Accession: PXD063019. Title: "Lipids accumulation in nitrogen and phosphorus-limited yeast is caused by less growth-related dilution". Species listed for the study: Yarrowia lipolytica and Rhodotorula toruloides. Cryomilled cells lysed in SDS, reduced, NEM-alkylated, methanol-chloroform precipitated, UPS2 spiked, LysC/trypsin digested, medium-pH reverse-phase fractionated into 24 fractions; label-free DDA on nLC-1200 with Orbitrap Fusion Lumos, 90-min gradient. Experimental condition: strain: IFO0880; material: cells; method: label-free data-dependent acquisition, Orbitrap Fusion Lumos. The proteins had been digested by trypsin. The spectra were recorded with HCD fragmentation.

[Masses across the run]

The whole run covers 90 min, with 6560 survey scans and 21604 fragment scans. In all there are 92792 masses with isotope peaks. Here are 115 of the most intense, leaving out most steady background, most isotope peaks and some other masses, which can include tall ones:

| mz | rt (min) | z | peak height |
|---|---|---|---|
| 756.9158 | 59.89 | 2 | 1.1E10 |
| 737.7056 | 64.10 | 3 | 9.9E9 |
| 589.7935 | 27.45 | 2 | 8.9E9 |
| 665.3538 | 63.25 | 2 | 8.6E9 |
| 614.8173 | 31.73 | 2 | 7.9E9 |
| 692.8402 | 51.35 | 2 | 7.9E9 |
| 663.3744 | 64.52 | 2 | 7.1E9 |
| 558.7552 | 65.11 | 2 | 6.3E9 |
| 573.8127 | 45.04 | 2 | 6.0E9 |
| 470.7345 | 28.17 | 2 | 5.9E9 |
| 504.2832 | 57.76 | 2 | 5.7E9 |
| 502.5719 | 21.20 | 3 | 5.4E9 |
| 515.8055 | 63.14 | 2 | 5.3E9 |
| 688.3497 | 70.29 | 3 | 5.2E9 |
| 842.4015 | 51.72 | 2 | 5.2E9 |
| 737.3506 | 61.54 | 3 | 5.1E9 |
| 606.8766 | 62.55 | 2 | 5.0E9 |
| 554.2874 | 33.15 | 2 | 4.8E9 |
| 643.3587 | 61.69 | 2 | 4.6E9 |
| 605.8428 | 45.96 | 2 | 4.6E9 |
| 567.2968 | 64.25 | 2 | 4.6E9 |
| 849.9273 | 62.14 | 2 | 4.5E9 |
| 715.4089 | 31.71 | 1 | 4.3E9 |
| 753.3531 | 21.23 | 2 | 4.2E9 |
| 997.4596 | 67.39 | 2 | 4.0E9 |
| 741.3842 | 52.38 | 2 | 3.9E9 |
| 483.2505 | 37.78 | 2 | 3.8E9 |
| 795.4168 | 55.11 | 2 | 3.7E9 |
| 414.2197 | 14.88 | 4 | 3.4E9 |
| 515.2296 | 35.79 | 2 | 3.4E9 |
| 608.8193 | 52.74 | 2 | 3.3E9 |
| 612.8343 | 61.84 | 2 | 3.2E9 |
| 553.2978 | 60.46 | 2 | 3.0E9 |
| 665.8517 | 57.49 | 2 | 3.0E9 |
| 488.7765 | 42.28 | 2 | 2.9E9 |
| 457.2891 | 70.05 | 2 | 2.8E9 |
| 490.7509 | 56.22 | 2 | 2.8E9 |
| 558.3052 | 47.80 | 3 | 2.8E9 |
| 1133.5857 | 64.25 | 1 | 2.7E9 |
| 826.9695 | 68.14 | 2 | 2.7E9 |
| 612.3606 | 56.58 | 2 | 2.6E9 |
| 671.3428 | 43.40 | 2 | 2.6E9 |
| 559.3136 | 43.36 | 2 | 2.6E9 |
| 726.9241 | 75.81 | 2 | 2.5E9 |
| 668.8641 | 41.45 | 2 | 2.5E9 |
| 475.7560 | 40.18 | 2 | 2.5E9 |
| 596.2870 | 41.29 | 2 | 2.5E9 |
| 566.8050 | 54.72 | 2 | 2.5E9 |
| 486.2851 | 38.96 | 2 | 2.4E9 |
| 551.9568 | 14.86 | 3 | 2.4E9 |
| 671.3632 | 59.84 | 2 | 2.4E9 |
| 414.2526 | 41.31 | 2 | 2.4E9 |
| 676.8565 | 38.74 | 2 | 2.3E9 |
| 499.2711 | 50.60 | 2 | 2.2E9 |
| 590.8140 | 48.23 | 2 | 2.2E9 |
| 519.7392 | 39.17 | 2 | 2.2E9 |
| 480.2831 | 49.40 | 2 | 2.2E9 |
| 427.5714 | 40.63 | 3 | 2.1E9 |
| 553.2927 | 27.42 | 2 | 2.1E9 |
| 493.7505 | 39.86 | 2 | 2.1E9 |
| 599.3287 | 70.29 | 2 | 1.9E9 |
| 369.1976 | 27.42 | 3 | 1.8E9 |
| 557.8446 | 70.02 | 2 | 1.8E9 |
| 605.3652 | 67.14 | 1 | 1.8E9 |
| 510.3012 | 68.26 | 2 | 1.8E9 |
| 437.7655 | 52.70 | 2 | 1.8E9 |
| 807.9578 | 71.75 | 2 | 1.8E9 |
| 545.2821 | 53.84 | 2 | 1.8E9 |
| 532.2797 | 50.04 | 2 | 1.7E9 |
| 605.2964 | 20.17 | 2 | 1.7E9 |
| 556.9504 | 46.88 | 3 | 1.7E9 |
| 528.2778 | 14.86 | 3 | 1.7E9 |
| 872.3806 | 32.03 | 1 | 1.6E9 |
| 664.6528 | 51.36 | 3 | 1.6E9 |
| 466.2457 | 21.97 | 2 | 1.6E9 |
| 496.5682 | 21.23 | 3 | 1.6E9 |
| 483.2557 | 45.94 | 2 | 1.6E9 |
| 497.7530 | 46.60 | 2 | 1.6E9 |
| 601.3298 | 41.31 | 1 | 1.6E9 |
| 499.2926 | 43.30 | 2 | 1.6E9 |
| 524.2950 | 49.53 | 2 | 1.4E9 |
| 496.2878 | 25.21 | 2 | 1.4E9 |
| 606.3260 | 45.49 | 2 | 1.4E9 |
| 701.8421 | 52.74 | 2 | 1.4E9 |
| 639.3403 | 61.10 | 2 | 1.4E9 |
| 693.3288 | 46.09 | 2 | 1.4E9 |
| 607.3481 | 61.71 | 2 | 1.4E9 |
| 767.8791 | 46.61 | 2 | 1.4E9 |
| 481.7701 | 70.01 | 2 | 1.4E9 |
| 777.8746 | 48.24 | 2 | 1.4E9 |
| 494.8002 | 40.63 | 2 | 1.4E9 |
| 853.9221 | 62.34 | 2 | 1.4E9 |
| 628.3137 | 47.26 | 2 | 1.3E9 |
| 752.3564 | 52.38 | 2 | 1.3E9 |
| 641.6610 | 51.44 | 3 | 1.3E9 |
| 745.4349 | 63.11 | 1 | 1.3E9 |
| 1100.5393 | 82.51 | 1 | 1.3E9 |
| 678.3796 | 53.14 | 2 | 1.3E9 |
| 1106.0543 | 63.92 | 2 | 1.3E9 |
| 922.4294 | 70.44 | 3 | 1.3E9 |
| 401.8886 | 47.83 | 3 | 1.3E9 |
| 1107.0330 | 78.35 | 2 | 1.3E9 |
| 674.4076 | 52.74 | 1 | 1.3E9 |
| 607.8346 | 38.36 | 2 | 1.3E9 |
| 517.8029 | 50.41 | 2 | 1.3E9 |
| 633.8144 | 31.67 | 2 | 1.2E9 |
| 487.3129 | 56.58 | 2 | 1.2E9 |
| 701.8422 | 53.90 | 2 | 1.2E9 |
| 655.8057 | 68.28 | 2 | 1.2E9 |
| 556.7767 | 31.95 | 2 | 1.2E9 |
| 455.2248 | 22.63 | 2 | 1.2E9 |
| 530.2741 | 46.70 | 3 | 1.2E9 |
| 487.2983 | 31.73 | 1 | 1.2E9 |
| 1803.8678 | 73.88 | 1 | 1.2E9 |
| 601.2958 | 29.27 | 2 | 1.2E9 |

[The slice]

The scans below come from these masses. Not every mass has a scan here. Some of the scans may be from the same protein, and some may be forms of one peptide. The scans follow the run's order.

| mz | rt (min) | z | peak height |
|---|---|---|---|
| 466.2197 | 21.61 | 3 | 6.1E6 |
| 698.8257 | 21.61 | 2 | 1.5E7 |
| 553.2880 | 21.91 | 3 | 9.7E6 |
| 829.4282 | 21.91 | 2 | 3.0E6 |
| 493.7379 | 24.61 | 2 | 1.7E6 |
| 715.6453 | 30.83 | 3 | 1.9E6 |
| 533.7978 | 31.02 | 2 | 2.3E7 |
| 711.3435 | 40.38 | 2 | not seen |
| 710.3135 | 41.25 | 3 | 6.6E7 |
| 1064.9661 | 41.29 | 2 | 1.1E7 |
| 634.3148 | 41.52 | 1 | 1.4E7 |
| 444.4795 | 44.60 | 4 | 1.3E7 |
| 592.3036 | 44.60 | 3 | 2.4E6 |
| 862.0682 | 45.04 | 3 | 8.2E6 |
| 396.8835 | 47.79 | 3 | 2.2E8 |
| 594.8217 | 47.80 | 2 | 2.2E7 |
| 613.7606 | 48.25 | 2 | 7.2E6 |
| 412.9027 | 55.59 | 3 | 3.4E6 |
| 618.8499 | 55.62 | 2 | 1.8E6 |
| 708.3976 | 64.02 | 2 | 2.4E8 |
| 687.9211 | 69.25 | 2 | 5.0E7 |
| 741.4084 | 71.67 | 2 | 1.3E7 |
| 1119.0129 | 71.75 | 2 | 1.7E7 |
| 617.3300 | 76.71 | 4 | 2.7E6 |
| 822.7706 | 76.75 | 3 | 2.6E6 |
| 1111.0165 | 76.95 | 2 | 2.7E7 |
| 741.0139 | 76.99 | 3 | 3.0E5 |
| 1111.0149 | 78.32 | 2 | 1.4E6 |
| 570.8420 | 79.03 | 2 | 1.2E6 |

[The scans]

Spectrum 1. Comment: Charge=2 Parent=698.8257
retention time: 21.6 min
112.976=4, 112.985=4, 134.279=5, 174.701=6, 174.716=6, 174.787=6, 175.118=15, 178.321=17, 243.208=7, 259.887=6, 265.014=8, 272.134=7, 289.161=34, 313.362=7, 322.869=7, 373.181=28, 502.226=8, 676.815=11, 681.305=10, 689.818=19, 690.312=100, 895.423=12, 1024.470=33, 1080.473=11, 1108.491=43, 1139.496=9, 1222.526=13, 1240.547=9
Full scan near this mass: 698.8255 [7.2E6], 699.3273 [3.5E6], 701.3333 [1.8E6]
Ion assignments: 175.118 (y_1); 272.134 (y_2-NH3); 289.161 (y_2); 373.181 (b_3); 502.226 (b_4); 689.818 (p-H2O^2); 690.312 (p-NH3^2); 895.423 (y_8); 1024.470 (y_9); 1108.491 (b_10); 1139.496 (y_10); 1222.526 (b_11); 1240.547 (y_11)
Assignment: RTDEYGGSLENR (85%); alternatively RTDEYGGSIENR (10%)
I/L variants: identical fragment masses.
Protein: NADH:flavin oxidoreductase/NADH oxidase N-terminal domain-containing protein (FGENESH: predicted gene_3.537, A0A0K3CCE2)

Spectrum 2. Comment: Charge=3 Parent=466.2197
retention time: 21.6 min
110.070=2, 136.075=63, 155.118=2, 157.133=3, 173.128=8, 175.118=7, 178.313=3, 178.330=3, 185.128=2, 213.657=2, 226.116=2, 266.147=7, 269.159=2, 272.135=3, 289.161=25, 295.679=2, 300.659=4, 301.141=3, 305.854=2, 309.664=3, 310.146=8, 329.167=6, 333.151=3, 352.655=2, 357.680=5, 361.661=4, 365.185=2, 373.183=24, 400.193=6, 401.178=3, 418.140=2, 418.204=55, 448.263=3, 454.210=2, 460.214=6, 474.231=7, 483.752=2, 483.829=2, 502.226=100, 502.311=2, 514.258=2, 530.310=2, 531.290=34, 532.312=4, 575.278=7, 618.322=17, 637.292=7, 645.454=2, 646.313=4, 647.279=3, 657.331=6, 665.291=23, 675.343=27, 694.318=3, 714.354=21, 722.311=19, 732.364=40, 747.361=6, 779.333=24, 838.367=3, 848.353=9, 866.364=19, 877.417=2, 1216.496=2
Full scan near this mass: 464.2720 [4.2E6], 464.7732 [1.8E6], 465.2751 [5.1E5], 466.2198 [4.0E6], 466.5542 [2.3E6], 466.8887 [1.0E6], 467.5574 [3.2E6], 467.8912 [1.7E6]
The same neutral mass as scan 1, in a different charge state and at about the same time. Recurring here: that scan's b_3, b_4, y_1 and y_2.
Ion assignments: 136.075 (imm(Y)); 175.118 (y_1); 266.147 (y_4^2); 272.135 (y_2-NH3); 289.161 (y_2); 300.659 (y_5-H2O^2); 309.664 (y_5^2); 329.167 (y_6-H2O^2); 333.151 (b_5^2); 352.655 (b_6-H2O^2); 357.680 (y_7-H2O^2); 361.661 (b_6^2); 373.183 (b_3); 400.193 (y_3-H2O); 401.178 (y_3-NH3); 418.204 (y_3); 460.214 (p-H2O^3); 474.231 (a_4); 502.226 (b_4); 514.258 (y_4-NH3); 531.290 (y_4); 618.322 (y_5); 637.292 (a_5); 647.279 (b_5-H2O); 657.331 (y_6-H2O); 665.291 (b_5); 675.343 (y_6); 694.318 (a_6); 714.354 (y_7-H2O); 722.311 (b_6); 732.364 (y_7); 779.333 (b_7); 838.367 (a_8); 848.353 (b_8-H2O); 866.364 (b_8); 877.417 (y_8-H2O)
Assignment: RTDEYGGSLENR (85%); alternatively RTDEYGGSIENR (10%)
I/L variants: identical fragment masses.
Protein: NADH:flavin oxidoreductase/NADH oxidase N-terminal domain-containing protein (FGENESH: predicted gene_3.537, A0A0K3CCE2)

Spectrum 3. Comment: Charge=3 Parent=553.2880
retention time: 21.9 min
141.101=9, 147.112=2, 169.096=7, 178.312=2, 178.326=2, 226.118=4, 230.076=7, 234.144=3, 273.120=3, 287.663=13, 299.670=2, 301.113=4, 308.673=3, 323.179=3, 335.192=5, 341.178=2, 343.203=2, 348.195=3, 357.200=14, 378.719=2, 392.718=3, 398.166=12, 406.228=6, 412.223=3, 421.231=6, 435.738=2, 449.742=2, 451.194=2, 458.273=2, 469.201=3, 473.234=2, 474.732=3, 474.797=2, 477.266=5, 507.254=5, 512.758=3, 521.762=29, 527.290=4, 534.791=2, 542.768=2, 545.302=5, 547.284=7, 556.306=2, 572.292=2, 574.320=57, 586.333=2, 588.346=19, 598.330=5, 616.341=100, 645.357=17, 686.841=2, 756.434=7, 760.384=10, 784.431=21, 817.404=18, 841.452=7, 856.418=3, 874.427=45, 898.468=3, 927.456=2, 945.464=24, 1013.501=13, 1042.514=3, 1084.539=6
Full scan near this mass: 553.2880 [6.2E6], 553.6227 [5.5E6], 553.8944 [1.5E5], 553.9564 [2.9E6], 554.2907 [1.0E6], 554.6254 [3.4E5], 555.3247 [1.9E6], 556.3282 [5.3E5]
Ion assignments: 141.101 (int. AP-CO); 147.112 (y_1); 169.096 (int. AP); 226.118 (int. PAG); 230.076 (int. GGD); 234.144 (y_2); 287.663 (y_6^2); 299.670 (b_6-H2O^2); 301.113 (int. AGGD); 308.673 (b_6^2); 323.179 (y_7^2); 335.192 (y_3); 348.195 (b_7-H2O^2); 357.200 (b_7^2); 392.718 (b_8^2); 398.166 (int. PAGGD); 406.228 (y_4); 412.223 (b_9-H2O^2); 421.231 (b_9^2); 449.742 (b_10^2); 458.273 (b_4); 469.201 (int. PAGGDA); 473.234 (y_11^2); 477.266 (y_5); 507.254 (b_11^2); 512.758 (y_12-H2O^2); 521.762 (y_12^2); 527.290 (b_5-H2O); 542.768 (b_12^2); 545.302 (b_5); 547.284 (p-H2O^3); 556.306 (y_6-H2O); 574.320 (y_6); 588.346 (a_6); 598.330 (b_6-H2O); 616.341 (b_6); 645.357 (y_7); 756.434 (a_8); 760.384 (y_8); 784.431 (b_8); 817.404 (y_9); 841.452 (b_9); 856.418 (y_10-H2O); 874.427 (y_10); 898.468 (b_10); 927.456 (y_11-H2O); 945.464 (y_11); 1013.501 (b_11); 1042.514 (y_12); 1084.539 (b_12)
Assignment: TRLSSAPAGGDAPAATSK (99%)
Protein: ubiquitinyl hydrolase 1 (FGENESH: predicted gene_1.589, A0A0K3C7C3)

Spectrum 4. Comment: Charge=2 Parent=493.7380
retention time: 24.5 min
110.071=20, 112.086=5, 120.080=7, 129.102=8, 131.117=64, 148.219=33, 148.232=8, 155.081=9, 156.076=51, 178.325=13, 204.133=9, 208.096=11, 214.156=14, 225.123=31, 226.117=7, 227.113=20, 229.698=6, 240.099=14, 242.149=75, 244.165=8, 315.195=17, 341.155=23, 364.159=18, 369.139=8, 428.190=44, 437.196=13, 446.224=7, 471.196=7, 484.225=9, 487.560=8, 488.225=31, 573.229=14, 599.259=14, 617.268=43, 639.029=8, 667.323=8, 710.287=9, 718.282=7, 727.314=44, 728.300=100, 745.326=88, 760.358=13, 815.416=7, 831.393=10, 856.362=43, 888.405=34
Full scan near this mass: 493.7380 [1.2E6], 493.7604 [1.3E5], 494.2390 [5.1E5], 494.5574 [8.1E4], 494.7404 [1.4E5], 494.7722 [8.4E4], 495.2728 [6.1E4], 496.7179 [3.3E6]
Ion assignments: 110.071 (imm(H)); 120.080 (imm(F)); 156.076 (y_1); 214.156 (a_2); 225.123 (b_2-NH3); 227.113 (y_2); 242.149 (b_2); 341.155 (y_3); 364.159 (y_6-H2O^2); 428.190 (y_7-H2O^2); 437.196 (y_7^2); 471.196 (y_4-NH3); 488.225 (y_4); 599.259 (y_5-H2O); 617.268 (y_5); 727.314 (y_6-H2O); 728.300 (y_6-NH3); 745.326 (y_6); 760.358 (b_6); 831.393 (b_7); 856.362 (y_7-NH3)
Assignment: LQQEFNAH (99%)
Protein: Myosin 5 (FGENESH: predicted gene_17.57, A0A0K3CQS6)

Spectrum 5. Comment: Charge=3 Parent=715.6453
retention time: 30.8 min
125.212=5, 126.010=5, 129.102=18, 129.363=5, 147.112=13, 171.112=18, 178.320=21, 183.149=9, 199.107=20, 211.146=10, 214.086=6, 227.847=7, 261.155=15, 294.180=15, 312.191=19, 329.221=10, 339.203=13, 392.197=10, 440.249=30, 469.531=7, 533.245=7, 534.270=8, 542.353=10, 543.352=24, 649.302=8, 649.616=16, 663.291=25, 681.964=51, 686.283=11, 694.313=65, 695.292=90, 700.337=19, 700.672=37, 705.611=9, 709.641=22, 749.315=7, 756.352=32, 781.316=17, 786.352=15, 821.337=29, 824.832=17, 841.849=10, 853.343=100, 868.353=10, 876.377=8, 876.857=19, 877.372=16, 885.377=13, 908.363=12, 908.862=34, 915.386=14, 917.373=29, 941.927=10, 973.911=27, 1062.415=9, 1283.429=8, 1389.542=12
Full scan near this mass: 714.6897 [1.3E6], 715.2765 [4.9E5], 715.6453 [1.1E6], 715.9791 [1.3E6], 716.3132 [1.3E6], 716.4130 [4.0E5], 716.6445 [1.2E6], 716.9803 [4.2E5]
Ion assignments: 129.102 (y_1-H2O); 147.112 (y_1); 171.112 (a_2); 183.149 (int. PL-CO); 199.107 (b_2); 211.146 (int. PL); 261.155 (y_2); 294.180 (b_3-H2O); 312.191 (b_3); 339.203 (int. PLQ); 392.197 (y_3); 440.249 (b_4); 534.270 (y_5); 649.302 (y_6); 663.291 (y_12-CH4SO^2); 681.964 (y_19^3); 686.283 (y_12-H2O^2); 694.313 (p-CH4SO^3); 695.292 (y_12^2); 709.641 (p-H2O^3); 749.315 (y_14-CH4SO^2); 756.352 (b_8); 781.316 (y_14^2); 786.352 (y_7); 821.337 (y_16-CH4SO^2); 824.832 (y_15^2); 841.849 (b_16^2); 853.343 (y_16^2); 877.372 (b_17^2); 885.377 (y_17-CH4SO^2); 908.363 (y_17-H2O^2); 908.862 (y_17-NH3^2); 917.373 (y_17^2); 973.911 (y_18^2)
Assignment: TPLQGSGDPTEM[+15.9949]EHDAAMNK (99%)
Protein: RHTO0S04e08196g1_1 (RHTO0S_04e08196g, A0A061AQ72)

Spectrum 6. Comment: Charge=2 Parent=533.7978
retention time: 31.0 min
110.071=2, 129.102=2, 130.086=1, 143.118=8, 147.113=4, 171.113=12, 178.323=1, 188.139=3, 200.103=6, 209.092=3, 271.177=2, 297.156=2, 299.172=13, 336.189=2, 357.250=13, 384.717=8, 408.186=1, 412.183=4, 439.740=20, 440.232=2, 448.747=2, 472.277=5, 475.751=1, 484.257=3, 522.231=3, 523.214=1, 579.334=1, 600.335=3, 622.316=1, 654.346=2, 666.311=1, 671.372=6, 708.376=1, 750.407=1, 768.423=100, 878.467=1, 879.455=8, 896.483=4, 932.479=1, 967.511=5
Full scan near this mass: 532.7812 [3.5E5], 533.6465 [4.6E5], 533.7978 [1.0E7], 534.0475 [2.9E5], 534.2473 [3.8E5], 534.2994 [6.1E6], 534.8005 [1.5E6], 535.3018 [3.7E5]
Ion assignments: 129.102 (y_1-H2O); 130.086 (y_1-NH3); 143.118 (a_2); 147.113 (y_1); 171.113 (b_2); 200.103 (int. AQ); 271.177 (a_3); 297.156 (int. AQP); 299.172 (b_3); 336.189 (y_6^2); 357.250 (y_3); 384.717 (y_7^2); 412.183 (int. PAQD); 439.740 (y_8-H2O^2); 440.232 (y_8-NH3^2); 448.747 (y_8^2); 472.277 (y_4); 475.751 (y_9-NH3^2); 600.335 (y_5); 622.316 (int. PAQDPL); 654.346 (y_6-NH3); 671.372 (y_6); 750.407 (y_7-H2O); 768.423 (y_7); 878.467 (y_8-H2O); 879.455 (y_8-NH3); 896.483 (y_8); 967.511 (y_9)
Assignment: VAQPAQDPLK (99%)
Protein: Snf7-domain containing protein (AAT19DRAFT_15587, A0A2T0A7N5)

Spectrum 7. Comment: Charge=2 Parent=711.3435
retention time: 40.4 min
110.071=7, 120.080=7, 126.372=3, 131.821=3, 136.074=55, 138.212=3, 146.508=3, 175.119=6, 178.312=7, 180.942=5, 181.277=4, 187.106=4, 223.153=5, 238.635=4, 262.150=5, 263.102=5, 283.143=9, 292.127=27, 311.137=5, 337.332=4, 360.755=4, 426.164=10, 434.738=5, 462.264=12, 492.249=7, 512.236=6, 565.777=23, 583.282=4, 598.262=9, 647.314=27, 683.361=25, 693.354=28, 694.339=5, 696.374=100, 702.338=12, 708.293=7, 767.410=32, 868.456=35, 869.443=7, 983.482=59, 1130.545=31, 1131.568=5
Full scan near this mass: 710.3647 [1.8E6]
Ion assignments: 110.071 (imm(H)); 120.080 (imm(F)); 136.074 (imm(Y)); 175.119 (y_1); 262.150 (y_2); 263.102 (int. FD); 283.143 (int. YF-CO); 292.127 (b_3); 311.137 (int. YF); 426.164 (int. YFD); 434.738 (y_8^2); 462.264 (y_4); 492.249 (y_9^2); 565.777 (y_10^2); 647.314 (y_11^2); 696.374 (y_6); 702.338 (p-H2O^2); 708.293 (b_7-H2O); 767.410 (y_7); 868.456 (y_8); 983.482 (y_9); 1130.545 (y_10)
Assignment: GAYFDTAPHSLSR (99%)
Protein: FGENESH: predicted gene_18.37 protein (FGENESH: predicted gene_18.37, A0A0K3CSL3)

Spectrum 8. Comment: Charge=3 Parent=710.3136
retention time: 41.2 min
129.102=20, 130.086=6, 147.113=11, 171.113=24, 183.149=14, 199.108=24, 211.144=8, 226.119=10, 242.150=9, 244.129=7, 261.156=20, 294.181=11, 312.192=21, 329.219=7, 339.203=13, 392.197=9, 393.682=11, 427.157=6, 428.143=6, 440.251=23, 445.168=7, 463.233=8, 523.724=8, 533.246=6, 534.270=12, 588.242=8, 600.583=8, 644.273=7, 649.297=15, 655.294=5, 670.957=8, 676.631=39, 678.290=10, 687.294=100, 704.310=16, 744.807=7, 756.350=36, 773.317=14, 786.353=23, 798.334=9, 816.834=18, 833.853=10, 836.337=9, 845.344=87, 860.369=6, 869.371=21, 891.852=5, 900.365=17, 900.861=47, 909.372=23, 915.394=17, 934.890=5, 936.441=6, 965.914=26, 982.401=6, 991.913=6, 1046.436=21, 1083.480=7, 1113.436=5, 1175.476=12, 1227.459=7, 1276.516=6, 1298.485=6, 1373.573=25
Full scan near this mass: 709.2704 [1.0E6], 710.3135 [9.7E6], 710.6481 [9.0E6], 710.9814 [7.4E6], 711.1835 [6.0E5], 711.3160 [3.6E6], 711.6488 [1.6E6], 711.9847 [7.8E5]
Relative to scan 5, this peptide measures about 16.00 Da lighter. Recurring here: that scan's b_4, b_8, y_1, y_2, y_3, y_5, y_6 and y_7. Shifted by that mass, divided by the ion's charge: scan 5's b_16^2 to 833.853, b_17^2 to 869.371, y_12^2 to 687.294, y_14^2 to 773.317, y_15^2 to 816.834.
Ion assignments: 129.102 (y_1-H2O); 130.086 (y_1-NH3); 147.113 (y_1); 171.113 (a_2); 183.149 (int. PL-CO); 199.108 (b_2); 211.144 (int. PL); 242.150 (int. LQ); 244.129 (y_2-NH3); 261.156 (y_2); 294.181 (b_3-H2O); 312.192 (b_3); 339.203 (int. PLQ); 392.197 (y_3); 393.682 (y_7^2); 440.251 (b_4); 463.233 (y_4); 523.724 (y_9^2); 534.270 (y_5); 588.242 (y_10^2); 649.297 (y_6); 676.631 (y_19^3); 678.290 (y_12-H2O^2); 687.294 (y_12^2); 704.310 (p-H2O^3); 744.807 (y_13^2); 756.350 (b_8); 773.317 (y_14^2); 786.353 (y_7); 798.334 (b_15^2); 816.834 (y_15^2); 833.853 (b_16^2); 836.337 (y_16-H2O^2); 845.344 (y_16^2); 860.369 (b_17-H2O^2); 869.371 (b_17^2); 900.365 (y_17-H2O^2); 900.861 (y_17-NH3^2); 909.372 (y_17^2); 915.394 (y_8); 934.890 (b_18^2); 936.441 (b_10-H2O); 965.914 (y_18^2); 991.913 (b_19^2); 1046.436 (y_9); 1175.476 (y_10); 1276.516 (y_11); 1373.573 (y_12)
Assignment: TPLQGSGDPTEMEHDAAMNK (98%)
Protein: RHTO0S04e08196g1_1 (RHTO0S_04e08196g, A0A061AQ72)

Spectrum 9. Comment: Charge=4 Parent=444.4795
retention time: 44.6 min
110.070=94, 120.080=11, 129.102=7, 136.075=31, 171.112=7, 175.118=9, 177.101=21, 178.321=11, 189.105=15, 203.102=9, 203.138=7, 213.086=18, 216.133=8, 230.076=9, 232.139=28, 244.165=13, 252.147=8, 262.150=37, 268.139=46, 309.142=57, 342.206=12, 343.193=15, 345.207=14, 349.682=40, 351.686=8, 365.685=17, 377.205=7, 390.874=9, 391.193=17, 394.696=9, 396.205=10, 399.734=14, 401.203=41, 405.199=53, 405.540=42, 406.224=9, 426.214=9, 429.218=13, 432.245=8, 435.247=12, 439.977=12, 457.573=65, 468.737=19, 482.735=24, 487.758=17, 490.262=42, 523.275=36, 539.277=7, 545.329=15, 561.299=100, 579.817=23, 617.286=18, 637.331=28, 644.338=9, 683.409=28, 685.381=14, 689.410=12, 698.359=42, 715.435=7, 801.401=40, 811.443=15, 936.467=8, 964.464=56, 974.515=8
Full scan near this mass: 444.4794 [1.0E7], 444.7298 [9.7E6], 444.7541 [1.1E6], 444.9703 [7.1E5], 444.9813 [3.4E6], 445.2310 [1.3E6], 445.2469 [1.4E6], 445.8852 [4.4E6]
Ion assignments: 110.070 (imm(H)); 136.075 (imm(Y)); 171.112 (int. AV); 175.118 (y_1); 203.102 (b_3^2); 213.086 (int. PD); 262.150 (y_2); 268.139 (b_2); 309.142 (b_5^2); 349.682 (y_6^2); 365.685 (b_6^2); 377.205 (a_3); 391.193 (y_3); 401.203 (b_7^2); 405.199 (b_3); 405.540 (b_10^3); 406.224 (y_7^2); 429.218 (b_11^3); 439.977 (p-H2O^4); 457.573 (y_12^3); 482.735 (b_8^2); 487.758 (y_8^2); 490.262 (y_4); 523.275 (y_9^2); 539.277 (b_9^2); 561.299 (y_5); 579.817 (y_10^2); 637.331 (y_11^2); 698.359 (y_6); 801.401 (b_7); 811.443 (y_7); 936.467 (a_8); 964.464 (b_8)
Assignment: [-17.0265]-QRHPDLAYIHAVESR (99%)
Protein: NADH:flavin oxidoreductase/NADH oxidase N-terminal domain-containing protein (FGENESH: predicted gene_3.537, A0A0K3CCE2)

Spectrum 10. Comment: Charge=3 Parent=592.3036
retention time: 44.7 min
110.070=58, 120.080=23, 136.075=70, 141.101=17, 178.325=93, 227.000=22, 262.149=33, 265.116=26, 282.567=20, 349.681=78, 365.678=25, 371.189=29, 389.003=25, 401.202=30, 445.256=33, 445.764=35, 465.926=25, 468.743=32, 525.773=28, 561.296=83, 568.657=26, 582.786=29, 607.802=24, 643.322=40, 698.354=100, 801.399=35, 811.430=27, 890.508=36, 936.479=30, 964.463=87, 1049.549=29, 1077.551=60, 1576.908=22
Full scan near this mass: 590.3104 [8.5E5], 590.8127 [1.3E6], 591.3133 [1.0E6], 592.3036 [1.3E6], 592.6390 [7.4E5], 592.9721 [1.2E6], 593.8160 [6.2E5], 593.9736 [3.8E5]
Same neutral mass as scan 9, in a different charge state and at about the same time. The peaks in common include that scan's b_7, b_7^2, b_8, y_2, y_5, y_6, y_6^2 and y_7.
Ion assignments: 110.070 (imm(H)); 136.075 (imm(Y)); 262.149 (y_2); 349.681 (y_6^2); 401.202 (b_7^2); 561.296 (y_5); 607.802 (b_10^2); 643.322 (b_11^2); 698.354 (y_6); 801.399 (b_7); 811.430 (y_7); 964.463 (b_8); 1049.549 (a_9); 1077.551 (b_9)
Assignment: [-17.0265]-QRHPDLAYIHAVESR (90%)
Protein: NADH:flavin oxidoreductase/NADH oxidase N-terminal domain-containing protein (FGENESH: predicted gene_3.537, A0A0K3CCE2)

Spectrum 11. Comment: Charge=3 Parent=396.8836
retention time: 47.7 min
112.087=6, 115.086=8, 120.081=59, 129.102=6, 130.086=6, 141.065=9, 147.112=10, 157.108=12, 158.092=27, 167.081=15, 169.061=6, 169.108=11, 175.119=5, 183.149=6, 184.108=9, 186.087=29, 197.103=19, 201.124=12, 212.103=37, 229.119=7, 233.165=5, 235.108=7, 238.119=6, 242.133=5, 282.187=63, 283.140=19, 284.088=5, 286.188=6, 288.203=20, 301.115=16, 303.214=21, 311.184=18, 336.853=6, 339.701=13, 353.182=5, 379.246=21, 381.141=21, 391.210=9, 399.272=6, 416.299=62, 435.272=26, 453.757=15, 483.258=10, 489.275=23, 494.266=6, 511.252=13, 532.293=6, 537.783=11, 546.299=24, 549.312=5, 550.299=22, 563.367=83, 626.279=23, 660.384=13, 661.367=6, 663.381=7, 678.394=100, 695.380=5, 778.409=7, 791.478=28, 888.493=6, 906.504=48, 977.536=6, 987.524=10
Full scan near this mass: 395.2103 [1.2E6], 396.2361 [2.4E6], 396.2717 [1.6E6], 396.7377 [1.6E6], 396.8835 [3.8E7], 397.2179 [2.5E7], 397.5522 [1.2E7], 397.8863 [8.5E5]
Ion assignments: 112.087 (imm(R-NH3)); 120.081 (imm(F)); 129.102 (y_1-H2O); 130.086 (y_1-NH3); 147.112 (y_1); 158.092 (int. NA-CO); 184.108 (a_2); 186.087 (int. NA); 201.124 (int. DI-CO); 212.103 (b_2); 229.119 (int. DI); 282.187 (y_4^2); 283.140 (b_3); 286.188 (y_2-NH3); 301.115 (int. NAD); 303.214 (y_2); 339.701 (y_5^2); 381.141 (b_4-NH3); 391.210 (p-NH3^3); 399.272 (y_3-NH3); 416.299 (y_3); 453.757 (y_7^2); 483.258 (a_5); 489.275 (y_8^2); 511.252 (b_5); 537.783 (y_9-NH3^2); 546.299 (y_9^2); 563.367 (y_4); 626.279 (b_6); 660.384 (y_5-H2O); 661.367 (y_5-NH3); 678.394 (y_5); 791.478 (y_6); 888.493 (y_7-H2O); 906.504 (y_7); 977.536 (y_8)
Assignment: PNADIDFLRK (99%)
Protein: Myosin 5 (FGENESH: predicted gene_17.57, A0A0K3CQS6)

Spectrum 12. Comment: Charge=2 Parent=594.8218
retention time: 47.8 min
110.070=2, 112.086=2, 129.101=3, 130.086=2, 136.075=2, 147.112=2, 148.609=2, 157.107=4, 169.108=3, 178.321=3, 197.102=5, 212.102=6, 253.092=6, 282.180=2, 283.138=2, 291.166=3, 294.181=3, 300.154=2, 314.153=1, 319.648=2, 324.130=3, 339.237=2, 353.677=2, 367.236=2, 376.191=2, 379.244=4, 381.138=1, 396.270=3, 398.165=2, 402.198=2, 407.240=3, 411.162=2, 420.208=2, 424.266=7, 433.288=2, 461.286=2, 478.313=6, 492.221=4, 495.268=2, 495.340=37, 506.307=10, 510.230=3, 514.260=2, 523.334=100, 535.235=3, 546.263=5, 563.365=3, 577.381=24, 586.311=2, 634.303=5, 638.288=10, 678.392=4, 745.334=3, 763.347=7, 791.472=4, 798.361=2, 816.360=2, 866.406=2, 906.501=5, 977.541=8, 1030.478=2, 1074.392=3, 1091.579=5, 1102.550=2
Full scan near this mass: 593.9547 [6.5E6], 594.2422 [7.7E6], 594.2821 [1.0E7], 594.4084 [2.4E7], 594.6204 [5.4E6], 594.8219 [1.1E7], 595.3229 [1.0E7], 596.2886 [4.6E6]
The same neutral mass as scan 11, at another charge and at about the same time. Recurring here: that scan's b_2, b_3, y_1, y_4, y_5, y_6, y_7 and y_8.
Ion assignments: 112.086 (imm(R-NH3)); 129.101 (y_1-H2O); 130.086 (y_1-NH3); 147.112 (y_1); 212.102 (b_2); 283.138 (b_3); 381.138 (b_4-NH3); 398.165 (b_4); 563.365 (y_4); 586.311 (p-NH3^2); 678.392 (y_5); 791.472 (y_6); 906.501 (y_7); 977.541 (y_8); 1091.579 (y_9)
Assignment: PNADIDFLRK (90%)
Protein: Myosin 5 (FGENESH: predicted gene_17.57, A0A0K3CQS6)

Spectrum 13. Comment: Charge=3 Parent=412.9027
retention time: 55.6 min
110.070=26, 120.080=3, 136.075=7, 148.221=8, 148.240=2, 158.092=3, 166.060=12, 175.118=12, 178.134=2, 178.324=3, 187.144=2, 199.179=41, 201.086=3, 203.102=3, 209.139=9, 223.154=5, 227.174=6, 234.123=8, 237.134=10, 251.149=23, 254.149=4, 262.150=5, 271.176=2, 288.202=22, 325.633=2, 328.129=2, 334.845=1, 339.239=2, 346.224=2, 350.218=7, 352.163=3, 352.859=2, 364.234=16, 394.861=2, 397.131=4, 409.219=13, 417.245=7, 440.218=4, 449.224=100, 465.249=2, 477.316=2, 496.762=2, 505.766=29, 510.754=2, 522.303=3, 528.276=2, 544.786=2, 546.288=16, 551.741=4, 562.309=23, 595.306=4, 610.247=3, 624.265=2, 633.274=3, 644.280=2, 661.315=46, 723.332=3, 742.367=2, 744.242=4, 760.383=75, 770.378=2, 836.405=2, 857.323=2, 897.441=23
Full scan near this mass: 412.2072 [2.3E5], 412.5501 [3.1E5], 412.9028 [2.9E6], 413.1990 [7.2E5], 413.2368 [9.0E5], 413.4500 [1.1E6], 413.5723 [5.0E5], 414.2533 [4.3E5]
Ion assignments: 110.070 (imm(H)); 158.092 (y_1-NH3); 175.118 (y_1); 199.179 (a_2); 209.139 (int. HV-CO); 223.154 (int. IH-CO); 227.174 (b_2); 237.134 (int. HV); 251.149 (int. IH); 271.176 (y_2-NH3); 288.202 (y_2); 350.218 (int. IHV); 352.163 (int. HVD); 364.234 (int. LIH); 417.245 (y_3); 440.218 (y_7-H2O^2); 449.224 (y_7^2); 465.249 (int. IHVD); 477.316 (b_4); 496.762 (y_8-H2O^2); 505.766 (y_8^2); 528.276 (y_4-H2O); 546.288 (y_4); 562.309 (y_9^2); 661.315 (y_5); 742.367 (y_6-H2O); 760.383 (y_6); 897.441 (y_7)
Assignment: LLIHVDEELR (65%); alternatively LLLHVDEELR (35%)
I/L variants: identical fragment masses.
Protein: Snf7-domain containing protein (AAT19DRAFT_15587, A0A2T0A7N5)

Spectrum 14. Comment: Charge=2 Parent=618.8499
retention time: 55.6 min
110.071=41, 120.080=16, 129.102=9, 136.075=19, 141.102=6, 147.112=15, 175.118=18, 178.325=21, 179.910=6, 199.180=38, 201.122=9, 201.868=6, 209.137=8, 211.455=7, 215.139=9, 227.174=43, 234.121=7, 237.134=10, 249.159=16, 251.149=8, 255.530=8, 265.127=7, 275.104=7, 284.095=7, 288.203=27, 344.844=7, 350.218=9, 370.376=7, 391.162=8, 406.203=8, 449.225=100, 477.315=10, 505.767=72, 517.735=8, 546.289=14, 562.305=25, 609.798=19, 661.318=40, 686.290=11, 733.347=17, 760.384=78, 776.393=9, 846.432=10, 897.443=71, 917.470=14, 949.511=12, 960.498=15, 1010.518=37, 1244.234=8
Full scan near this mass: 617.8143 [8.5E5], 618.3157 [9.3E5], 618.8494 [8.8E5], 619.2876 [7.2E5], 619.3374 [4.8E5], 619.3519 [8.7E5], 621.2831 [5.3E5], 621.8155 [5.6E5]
Ion assignments: 110.071 (imm(H)); 175.118 (y_1); 199.180 (a_2); 227.174 (b_2); 237.134 (int. HV); 251.149 (int. IH); 288.203 (y_2); 350.218 (int. IHV); 449.225 (y_7^2); 477.315 (b_4); 505.767 (y_8^2); 546.289 (y_4); 562.305 (y_9^2); 661.318 (y_5); 760.384 (y_6); 897.443 (y_7); 949.511 (b_8); 1010.518 (y_8)
Assignment: LLIHVDEELR (65%); alternatively LLLHVDEELR (35%)
I/L variants: identical fragment masses.
Protein: Snf7-domain containing protein (AAT19DRAFT_15587, A0A2T0A7N5)

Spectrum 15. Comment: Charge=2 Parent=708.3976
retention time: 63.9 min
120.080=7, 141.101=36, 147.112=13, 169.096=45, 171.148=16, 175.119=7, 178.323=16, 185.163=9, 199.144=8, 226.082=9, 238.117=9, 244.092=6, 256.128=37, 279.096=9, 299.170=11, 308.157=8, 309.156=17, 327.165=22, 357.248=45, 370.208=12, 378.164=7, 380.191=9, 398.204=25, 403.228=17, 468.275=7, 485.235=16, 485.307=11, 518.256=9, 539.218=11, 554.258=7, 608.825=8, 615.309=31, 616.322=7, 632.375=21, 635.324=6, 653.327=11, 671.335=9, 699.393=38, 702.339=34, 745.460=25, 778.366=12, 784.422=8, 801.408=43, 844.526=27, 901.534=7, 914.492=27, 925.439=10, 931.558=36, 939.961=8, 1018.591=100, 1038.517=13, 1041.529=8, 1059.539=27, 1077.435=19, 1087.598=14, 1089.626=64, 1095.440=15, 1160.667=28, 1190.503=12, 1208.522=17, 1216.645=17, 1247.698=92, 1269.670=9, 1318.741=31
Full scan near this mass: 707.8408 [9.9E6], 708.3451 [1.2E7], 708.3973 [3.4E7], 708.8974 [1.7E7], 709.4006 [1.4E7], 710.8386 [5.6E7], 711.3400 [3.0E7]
Ion assignments: 120.080 (imm(F)); 141.101 (a_2); 147.112 (y_1); 169.096 (b_2); 238.117 (b_3-H2O); 256.128 (b_3); 299.170 (a_4); 309.156 (b_4-H2O); 327.165 (b_4); 357.248 (y_3); 370.208 (a_5); 380.191 (b_5-H2O); 398.204 (b_5); 468.275 (y_4-NH3); 485.235 (b_6); 485.307 (y_4); 554.258 (b_7-H2O); 632.375 (y_5); 653.327 (b_8-H2O); 671.335 (b_8); 699.393 (p-H2O^2); 745.460 (y_6); 784.422 (b_9); 844.526 (y_7); 931.558 (y_8); 1018.591 (y_9); 1041.529 (b_11-H2O); 1059.539 (b_11); 1089.626 (y_10); 1160.667 (y_11); 1247.698 (y_12); 1269.670 (b_13); 1318.741 (y_13)
Assignment: PASAASSVLFQPIK (99%)
Protein: NADH:flavin oxidoreductase/NADH oxidase N-terminal domain-containing protein (FGENESH: predicted gene_3.537, A0A0K3CCE2)
Probably co-isolated: ENIDDWHNAIIVSPDAGGAK, charge 3, m/z 708.01; its peaks: 244.092 (b_2); 403.228 (y_5); 518.256 (y_6); 615.309 (y_7); 702.339 (y_8); 801.408 (y_9); 914.492 (y_10); 1095.440 (b_9)

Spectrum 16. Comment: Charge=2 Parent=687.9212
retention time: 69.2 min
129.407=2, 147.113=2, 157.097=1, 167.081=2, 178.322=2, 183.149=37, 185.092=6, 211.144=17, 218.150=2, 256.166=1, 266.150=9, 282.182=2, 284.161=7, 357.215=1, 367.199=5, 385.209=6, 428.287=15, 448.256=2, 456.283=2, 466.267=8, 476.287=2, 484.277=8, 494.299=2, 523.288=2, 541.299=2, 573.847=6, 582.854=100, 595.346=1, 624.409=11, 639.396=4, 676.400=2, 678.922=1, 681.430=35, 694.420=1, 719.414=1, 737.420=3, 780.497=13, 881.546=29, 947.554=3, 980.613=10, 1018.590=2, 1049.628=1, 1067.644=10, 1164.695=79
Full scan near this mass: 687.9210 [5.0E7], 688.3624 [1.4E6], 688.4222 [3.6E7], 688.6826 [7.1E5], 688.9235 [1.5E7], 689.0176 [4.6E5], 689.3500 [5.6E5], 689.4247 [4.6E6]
Ion assignments: 147.113 (y_1); 157.097 (int. VG); 167.081 (int. PS-H2O); 183.149 (a_2); 185.092 (int. PS); 211.144 (b_2); 218.150 (y_2); 266.150 (int. PSV-H2O); 282.182 (int. PLA); 284.161 (int. PSV); 357.215 (int. VTVG); 385.209 (int. PSVT); 428.287 (y_4); 476.287 (b_5-H2O); 484.277 (int. PSVTV); 494.299 (b_5); 541.299 (int. PSVTVG); 573.847 (y_12-H2O^2); 582.854 (y_12^2); 595.346 (b_6); 624.409 (y_6); 639.396 (y_13^2); 676.400 (b_7-H2O); 678.922 (p-H2O^2); 681.430 (y_7); 694.420 (b_7); 780.497 (y_8); 881.546 (y_9); 947.554 (b_10); 980.613 (y_10); 1049.628 (y_11-H2O); 1067.644 (y_11); 1164.695 (y_12)
Assignment: PIPSVTVGPVPLAK (99%)
Protein: Myosin 5 (FGENESH: predicted gene_17.57, A0A0K3CQS6)

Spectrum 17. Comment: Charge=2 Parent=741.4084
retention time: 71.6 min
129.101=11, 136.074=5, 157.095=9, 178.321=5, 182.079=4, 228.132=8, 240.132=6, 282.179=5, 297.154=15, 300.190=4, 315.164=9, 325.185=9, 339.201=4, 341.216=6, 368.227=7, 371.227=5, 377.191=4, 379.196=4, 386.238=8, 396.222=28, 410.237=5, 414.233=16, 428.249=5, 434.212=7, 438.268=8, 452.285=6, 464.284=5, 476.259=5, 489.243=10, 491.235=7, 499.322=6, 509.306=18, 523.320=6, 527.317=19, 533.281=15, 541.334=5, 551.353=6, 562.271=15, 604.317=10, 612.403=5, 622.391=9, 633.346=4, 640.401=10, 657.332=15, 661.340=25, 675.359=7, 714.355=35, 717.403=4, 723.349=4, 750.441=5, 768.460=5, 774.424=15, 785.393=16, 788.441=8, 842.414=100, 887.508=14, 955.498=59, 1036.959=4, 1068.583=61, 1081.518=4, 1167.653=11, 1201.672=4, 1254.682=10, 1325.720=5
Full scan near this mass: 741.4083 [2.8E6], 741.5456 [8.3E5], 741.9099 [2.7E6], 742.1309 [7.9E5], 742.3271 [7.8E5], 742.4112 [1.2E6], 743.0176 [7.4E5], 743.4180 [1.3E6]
Ion assignments: 129.101 (a_2); 136.074 (imm(Y)); 157.095 (b_2); 182.079 (y_1); 228.132 (b_3); 282.179 (int. SVI-H2O); 297.154 (b_4-H2O); 300.190 (int. SVI); 315.164 (b_4); 371.227 (int. ASVI); 377.191 (int. PAHA); 386.238 (a_5); 396.222 (b_5-H2O); 414.233 (b_5); 476.259 (int. PAHAV); 489.243 (y_4); 499.322 (a_6); 509.306 (b_6-H2O); 527.317 (b_6); 612.403 (a_7); 622.391 (b_7-H2O); 640.401 (b_7); 657.332 (y_6); 714.355 (y_7); 768.460 (b_9); 785.393 (y_8); 842.414 (y_9); 955.498 (y_10); 1068.583 (y_11); 1167.653 (y_12); 1201.672 (b_14); 1254.682 (y_13); 1325.720 (y_14)
Assignment: GVASVILGAGPAHAVY (99%)
Protein: RHTO0S01e09208g1_1 (RHTO0S_01e09208g, A0A061AEC2)

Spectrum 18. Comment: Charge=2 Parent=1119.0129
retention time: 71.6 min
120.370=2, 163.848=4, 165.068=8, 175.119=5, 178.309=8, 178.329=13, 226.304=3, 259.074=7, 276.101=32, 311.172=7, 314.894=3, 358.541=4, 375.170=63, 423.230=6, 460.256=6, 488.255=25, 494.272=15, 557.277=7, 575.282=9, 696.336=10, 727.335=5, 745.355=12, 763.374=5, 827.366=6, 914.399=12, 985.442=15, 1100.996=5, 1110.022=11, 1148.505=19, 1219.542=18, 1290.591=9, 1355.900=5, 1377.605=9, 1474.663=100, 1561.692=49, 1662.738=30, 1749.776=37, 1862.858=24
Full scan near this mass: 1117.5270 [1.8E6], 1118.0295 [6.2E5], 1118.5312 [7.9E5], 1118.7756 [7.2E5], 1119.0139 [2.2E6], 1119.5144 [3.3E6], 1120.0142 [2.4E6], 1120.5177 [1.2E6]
Ion assignments: 175.119 (y_1); 259.074 (b_2-NH3); 276.101 (b_2); 311.172 (b_3-CH4SO); 375.170 (b_3); 423.230 (y_3); 460.256 (a_4); 488.255 (b_4); 494.272 (y_4); 557.277 (b_5-H2O); 575.282 (b_5); 696.336 (y_6); 745.355 (b_7-H2O); 763.374 (b_7); 827.366 (y_7); 914.399 (y_8); 985.442 (y_9); 1110.022 (p-H2O^2); 1148.505 (y_10); 1219.542 (y_11); 1290.591 (y_12); 1377.605 (y_13); 1474.663 (y_14); 1561.692 (y_15); 1662.738 (y_16); 1749.776 (y_17); 1862.858 (y_18)
Assignment: M[+15.9949]QVLSTSPSAAYASMSDAFTR (99%)
Protein: RHTO0S01e09208g1_1 (RHTO0S_01e09208g, A0A061AEC2)

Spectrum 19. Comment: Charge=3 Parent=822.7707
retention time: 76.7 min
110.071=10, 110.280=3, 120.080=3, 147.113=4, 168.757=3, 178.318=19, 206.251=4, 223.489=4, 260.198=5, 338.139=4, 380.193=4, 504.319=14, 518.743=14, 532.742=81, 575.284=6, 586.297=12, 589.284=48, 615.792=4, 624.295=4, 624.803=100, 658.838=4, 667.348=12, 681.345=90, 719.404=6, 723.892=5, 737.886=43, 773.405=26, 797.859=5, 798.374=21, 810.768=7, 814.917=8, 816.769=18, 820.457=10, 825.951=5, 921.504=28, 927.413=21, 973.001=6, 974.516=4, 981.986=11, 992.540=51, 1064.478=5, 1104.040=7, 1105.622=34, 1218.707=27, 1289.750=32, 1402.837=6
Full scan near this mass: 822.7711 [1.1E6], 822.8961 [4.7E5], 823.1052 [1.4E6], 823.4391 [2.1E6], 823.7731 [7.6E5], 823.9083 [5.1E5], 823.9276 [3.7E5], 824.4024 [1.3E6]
Ion assignments: 110.071 (imm(H)); 120.080 (imm(F)); 147.113 (y_1); 260.198 (y_2); 380.193 (int. EHL); 504.319 (y_4); 532.742 (b_9^2); 586.297 (b_5); 589.284 (b_10^2); 615.792 (b_11-H2O^2); 624.803 (b_11^2); 681.345 (b_12^2); 719.404 (y_6); 737.886 (b_13^2); 773.405 (b_14^2); 798.374 (b_7); 814.917 (b_15-H2O^2); 816.769 (p-H2O^3); 820.457 (y_7); 921.504 (y_8); 927.413 (b_8); 973.001 (b_18-H2O^2); 992.540 (y_9); 1064.478 (b_9); 1105.622 (y_10); 1218.707 (y_11); 1289.750 (y_12); 1402.837 (y_13)
Assignment: NRDTVPDEHLALLATTTNPFLK (99%)
Protein: Myosin 5 (FGENESH: predicted gene_17.57, A0A0K3CQS6)

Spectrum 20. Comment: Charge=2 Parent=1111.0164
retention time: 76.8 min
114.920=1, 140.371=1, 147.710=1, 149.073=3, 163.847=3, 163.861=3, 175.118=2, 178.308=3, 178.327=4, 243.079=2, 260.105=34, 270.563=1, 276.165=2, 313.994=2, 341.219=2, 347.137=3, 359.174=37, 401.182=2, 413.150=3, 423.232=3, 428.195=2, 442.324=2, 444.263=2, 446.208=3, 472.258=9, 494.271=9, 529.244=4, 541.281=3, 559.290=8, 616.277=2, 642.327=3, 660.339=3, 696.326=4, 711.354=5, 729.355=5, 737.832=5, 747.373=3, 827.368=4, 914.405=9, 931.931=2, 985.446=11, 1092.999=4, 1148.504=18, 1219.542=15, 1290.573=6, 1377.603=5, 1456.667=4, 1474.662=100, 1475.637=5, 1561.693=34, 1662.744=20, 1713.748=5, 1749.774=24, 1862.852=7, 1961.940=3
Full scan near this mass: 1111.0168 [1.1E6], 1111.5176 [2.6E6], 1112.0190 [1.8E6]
Against scan 18, this peptide measures about 15.99 Da lighter. Shared peaks include that scan's y_11, y_12, y_13, y_14, y_15, y_16, y_17 and y_18. Moved by the same mass: that scan's b_2 to 260.105, b_3 to 359.174, b_4 to 472.258, b_5 to 559.290, b_7 to 747.373.
Ion assignments: 175.118 (y_1); 243.079 (b_2-NH3); 260.105 (b_2); 276.165 (y_2); 341.219 (int. QVL); 359.174 (b_3); 423.232 (y_3); 444.263 (a_4); 472.258 (b_4); 494.271 (y_4); 541.281 (b_5-H2O); 559.290 (b_5); 642.327 (b_6-H2O); 660.339 (b_6); 696.326 (y_6); 729.355 (b_7-H2O); 737.832 (y_14^2); 747.373 (b_7); 827.368 (y_7); 914.405 (y_8); 931.931 (y_18^2); 985.446 (y_9); 1148.504 (y_10); 1219.542 (y_11); 1290.573 (y_12); 1377.603 (y_13); 1456.667 (y_14-H2O); 1474.662 (y_14); 1561.693 (y_15); 1662.744 (y_16); 1749.774 (y_17); 1862.852 (y_18); 1961.940 (y_19)
Assignment: MQVLSTSPSAAYASMSDAFTR (99%)
Protein: RHTO0S01e09208g1_1 (RHTO0S_01e09208g, A0A061AEC2)

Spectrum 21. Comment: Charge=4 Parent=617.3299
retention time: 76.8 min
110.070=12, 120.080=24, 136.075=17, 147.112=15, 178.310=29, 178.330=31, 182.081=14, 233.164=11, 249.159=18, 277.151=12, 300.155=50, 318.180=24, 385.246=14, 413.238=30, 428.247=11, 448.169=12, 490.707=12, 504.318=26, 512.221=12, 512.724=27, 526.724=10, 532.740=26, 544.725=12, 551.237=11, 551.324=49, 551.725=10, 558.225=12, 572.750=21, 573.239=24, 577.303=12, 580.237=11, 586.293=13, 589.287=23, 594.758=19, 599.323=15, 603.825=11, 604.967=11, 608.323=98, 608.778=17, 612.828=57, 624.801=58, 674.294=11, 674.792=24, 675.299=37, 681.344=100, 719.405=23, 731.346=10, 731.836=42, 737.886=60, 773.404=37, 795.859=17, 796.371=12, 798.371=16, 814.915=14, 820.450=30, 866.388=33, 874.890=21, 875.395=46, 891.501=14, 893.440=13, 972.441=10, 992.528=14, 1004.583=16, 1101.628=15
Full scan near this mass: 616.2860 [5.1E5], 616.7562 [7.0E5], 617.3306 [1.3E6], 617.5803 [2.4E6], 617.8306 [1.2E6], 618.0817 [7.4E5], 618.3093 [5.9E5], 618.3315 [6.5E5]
The same neutral mass as scan 19, at another charge and at about the same time. Recurring here: that scan's b_12^2, b_13^2, b_14^2, y_1, y_4, y_6, y_7 and y_9.
Ion assignments: 110.070 (imm(H)); 120.080 (imm(F)); 147.112 (y_1); 504.318 (y_4); 532.740 (b_9^2); 586.293 (b_5); 589.287 (b_10^2); 612.828 (p-H2O^4); 624.801 (b_11^2); 681.344 (b_12^2); 719.405 (y_6); 737.886 (b_13^2); 773.404 (b_14^2); 798.371 (b_7); 814.915 (b_15-H2O^2); 820.450 (y_7); 992.528 (y_9)
Assignment: NRDTVPDEHLALLATTTNPFLK (99%)
Protein: Myosin 5 (FGENESH: predicted gene_17.57, A0A0K3CQS6)

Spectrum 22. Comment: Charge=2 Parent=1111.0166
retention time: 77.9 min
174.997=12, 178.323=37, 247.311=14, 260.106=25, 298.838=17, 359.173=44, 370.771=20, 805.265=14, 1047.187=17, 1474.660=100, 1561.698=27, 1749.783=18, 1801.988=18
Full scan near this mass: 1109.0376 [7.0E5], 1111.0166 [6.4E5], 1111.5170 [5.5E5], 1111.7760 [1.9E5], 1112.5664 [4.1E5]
Same precursor as scan 20. The peaks in common include scan 20's b_2, b_3, y_14, y_15 and y_17.
Ion assignments: 260.106 (b_2); 359.173 (b_3); 1474.660 (y_14); 1561.698 (y_15); 1749.783 (y_17)
Assignment: MQVLSTSPSAAYASMSDAFTR (90%)
Protein: RHTO0S01e09208g1_1 (RHTO0S_01e09208g, A0A061AEC2)

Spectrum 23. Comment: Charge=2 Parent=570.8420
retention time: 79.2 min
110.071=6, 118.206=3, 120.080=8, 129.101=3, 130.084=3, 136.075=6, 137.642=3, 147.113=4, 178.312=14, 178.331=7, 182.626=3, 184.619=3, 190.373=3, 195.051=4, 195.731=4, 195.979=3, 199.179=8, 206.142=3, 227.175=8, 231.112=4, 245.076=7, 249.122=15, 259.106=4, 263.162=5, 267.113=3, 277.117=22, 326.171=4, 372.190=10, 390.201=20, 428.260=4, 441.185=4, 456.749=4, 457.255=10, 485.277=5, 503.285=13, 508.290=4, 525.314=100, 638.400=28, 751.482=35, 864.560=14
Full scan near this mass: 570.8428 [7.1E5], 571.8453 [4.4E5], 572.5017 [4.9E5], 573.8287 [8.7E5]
Ion assignments: 120.080 (imm(F)); 199.179 (int. IL-CO); 227.175 (int. IL); 249.122 (a_2); 259.106 (b_2-H2O); 263.162 (y_5^2); 277.117 (b_2); 372.190 (b_3-H2O); 390.201 (b_3); 428.260 (y_4); 485.277 (b_4-H2O); 503.285 (b_4); 508.290 (y_5-NH3); 525.314 (y_5); 638.400 (y_6); 751.482 (y_7); 864.560 (y_8)
Assignment: EFILLPPGVR (99%)
Protein: RING-type domain-containing protein (FGENESH: predicted gene_1.443, A0A0K3C7C7)

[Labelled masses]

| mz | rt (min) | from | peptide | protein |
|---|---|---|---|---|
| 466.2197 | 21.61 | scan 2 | RTDEYGGSLENR | NADH:flavin oxidoreductase/NADH oxidase N-terminal domain-containing protein (A0A0K3CCE2) |
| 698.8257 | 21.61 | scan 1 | RTDEYGGSLENR | NADH:flavin oxidoreductase/NADH oxidase N-terminal domain-containing protein (A0A0K3CCE2) |
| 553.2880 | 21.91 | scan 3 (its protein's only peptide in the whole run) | TRLSSAPAGGDAPAATSK | ubiquitinyl hydrolase 1 (A0A0K3C7C3) (rests on one peptide) |
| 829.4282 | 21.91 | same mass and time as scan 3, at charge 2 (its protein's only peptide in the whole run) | TRLSSAPAGGDAPAATSK | ubiquitinyl hydrolase 1 (A0A0K3C7C3) (rests on one peptide) |
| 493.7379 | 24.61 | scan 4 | LQQEFNAH | Myosin 5 (A0A0K3CQS6) |
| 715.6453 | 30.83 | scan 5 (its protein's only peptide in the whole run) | TPLQGSGDPTEM[+15.9949]EHDAAMNK | RHTO0S04e08196g1_1 (A0A061AQ72) (rests on one peptide) |
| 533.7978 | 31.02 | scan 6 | VAQPAQDPLK | Snf7-domain containing protein (A0A2T0A7N5) |
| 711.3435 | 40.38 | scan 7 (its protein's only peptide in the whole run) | GAYFDTAPHSLSR | FGENESH: predicted gene_18.37 protein (A0A0K3CSL3) (rests on one peptide) |
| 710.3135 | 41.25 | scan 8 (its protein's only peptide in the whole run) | TPLQGSGDPTEMEHDAAMNK | RHTO0S04e08196g1_1 (A0A061AQ72) (rests on one peptide) |
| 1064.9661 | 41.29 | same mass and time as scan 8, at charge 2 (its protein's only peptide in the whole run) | TPLQGSGDPTEMEHDAAMNK | RHTO0S04e08196g1_1 (A0A061AQ72) (rests on one peptide) |
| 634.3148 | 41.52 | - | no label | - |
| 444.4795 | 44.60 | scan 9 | [-17.0265]-QRHPDLAYIHAVESR | NADH:flavin oxidoreductase/NADH oxidase N-terminal domain-containing protein (A0A0K3CCE2) |
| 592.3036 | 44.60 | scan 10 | [-17.0265]-QRHPDLAYIHAVESR | NADH:flavin oxidoreductase/NADH oxidase N-terminal domain-containing protein (A0A0K3CCE2) |
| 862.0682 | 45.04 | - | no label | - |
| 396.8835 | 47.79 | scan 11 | PNADIDFLRK | Myosin 5 (A0A0K3CQS6) |
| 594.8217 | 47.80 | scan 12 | PNADIDFLRK | Myosin 5 (A0A0K3CQS6) |
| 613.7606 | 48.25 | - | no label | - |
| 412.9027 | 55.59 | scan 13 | LLIHVDEELR (I or L uncertain) | Snf7-domain containing protein (A0A2T0A7N5) |
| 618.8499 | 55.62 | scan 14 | LLIHVDEELR (I or L uncertain) | Snf7-domain containing protein (A0A2T0A7N5) |
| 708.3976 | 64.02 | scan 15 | PASAASSVLFQPIK | NADH:flavin oxidoreductase/NADH oxidase N-terminal domain-containing protein (A0A0K3CCE2) |
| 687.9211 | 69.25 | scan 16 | PIPSVTVGPVPLAK | Myosin 5 (A0A0K3CQS6) |
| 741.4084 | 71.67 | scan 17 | GVASVILGAGPAHAVY | RHTO0S01e09208g1_1 (A0A061AEC2) |
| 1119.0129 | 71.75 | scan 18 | M[+15.9949]QVLSTSPSAAYASMSDAFTR | RHTO0S01e09208g1_1 (A0A061AEC2) |
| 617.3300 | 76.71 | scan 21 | NRDTVPDEHLALLATTTNPFLK | Myosin 5 (A0A0K3CQS6) |
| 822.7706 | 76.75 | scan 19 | NRDTVPDEHLALLATTTNPFLK | Myosin 5 (A0A0K3CQS6) |
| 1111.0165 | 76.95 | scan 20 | MQVLSTSPSAAYASMSDAFTR | RHTO0S01e09208g1_1 (A0A061AEC2) |
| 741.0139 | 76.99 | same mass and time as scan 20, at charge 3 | MQVLSTSPSAAYASMSDAFTR | RHTO0S01e09208g1_1 (A0A061AEC2) |
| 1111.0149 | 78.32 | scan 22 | MQVLSTSPSAAYASMSDAFTR | RHTO0S01e09208g1_1 (A0A061AEC2) |
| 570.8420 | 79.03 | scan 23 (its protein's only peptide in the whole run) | EFILLPPGVR | RING-type domain-containing protein (A0A0K3C7C7) (rests on one peptide) |

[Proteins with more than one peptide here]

- Scans 1, 2, 9, 10 and 15: 3 peptides of NADH:flavin oxidoreductase/NADH oxidase N-terminal domain-containing protein (FGENESH: predicted gene_3.537, A0A0K3CCE2). These scans cover residues 2-15, 193-204 and 258-272 of its 376 residues.
- Scans 4, 11, 12, 16, 19 and 21: 4 peptides of Myosin 5 (FGENESH: predicted gene_17.57, A0A0K3CQS6). These scans cover residues 549-556, 659-680, 1727-1740 and 1822-1831 of its 2058 residues.
- Scans 6, 13 and 14: 2 peptides of Snf7-domain containing protein (AAT19DRAFT_15587, A0A2T0A7N5). These scans cover residues 2-11 and 68-77 of its 461 residues.
- Scans 17, 18, 20 and 22: 2 peptides of RHTO0S01e09208g1_1 (RHTO0S_01e09208g, A0A061AEC2). These scans cover residues 45-65 and 78-93 of its 310 residues.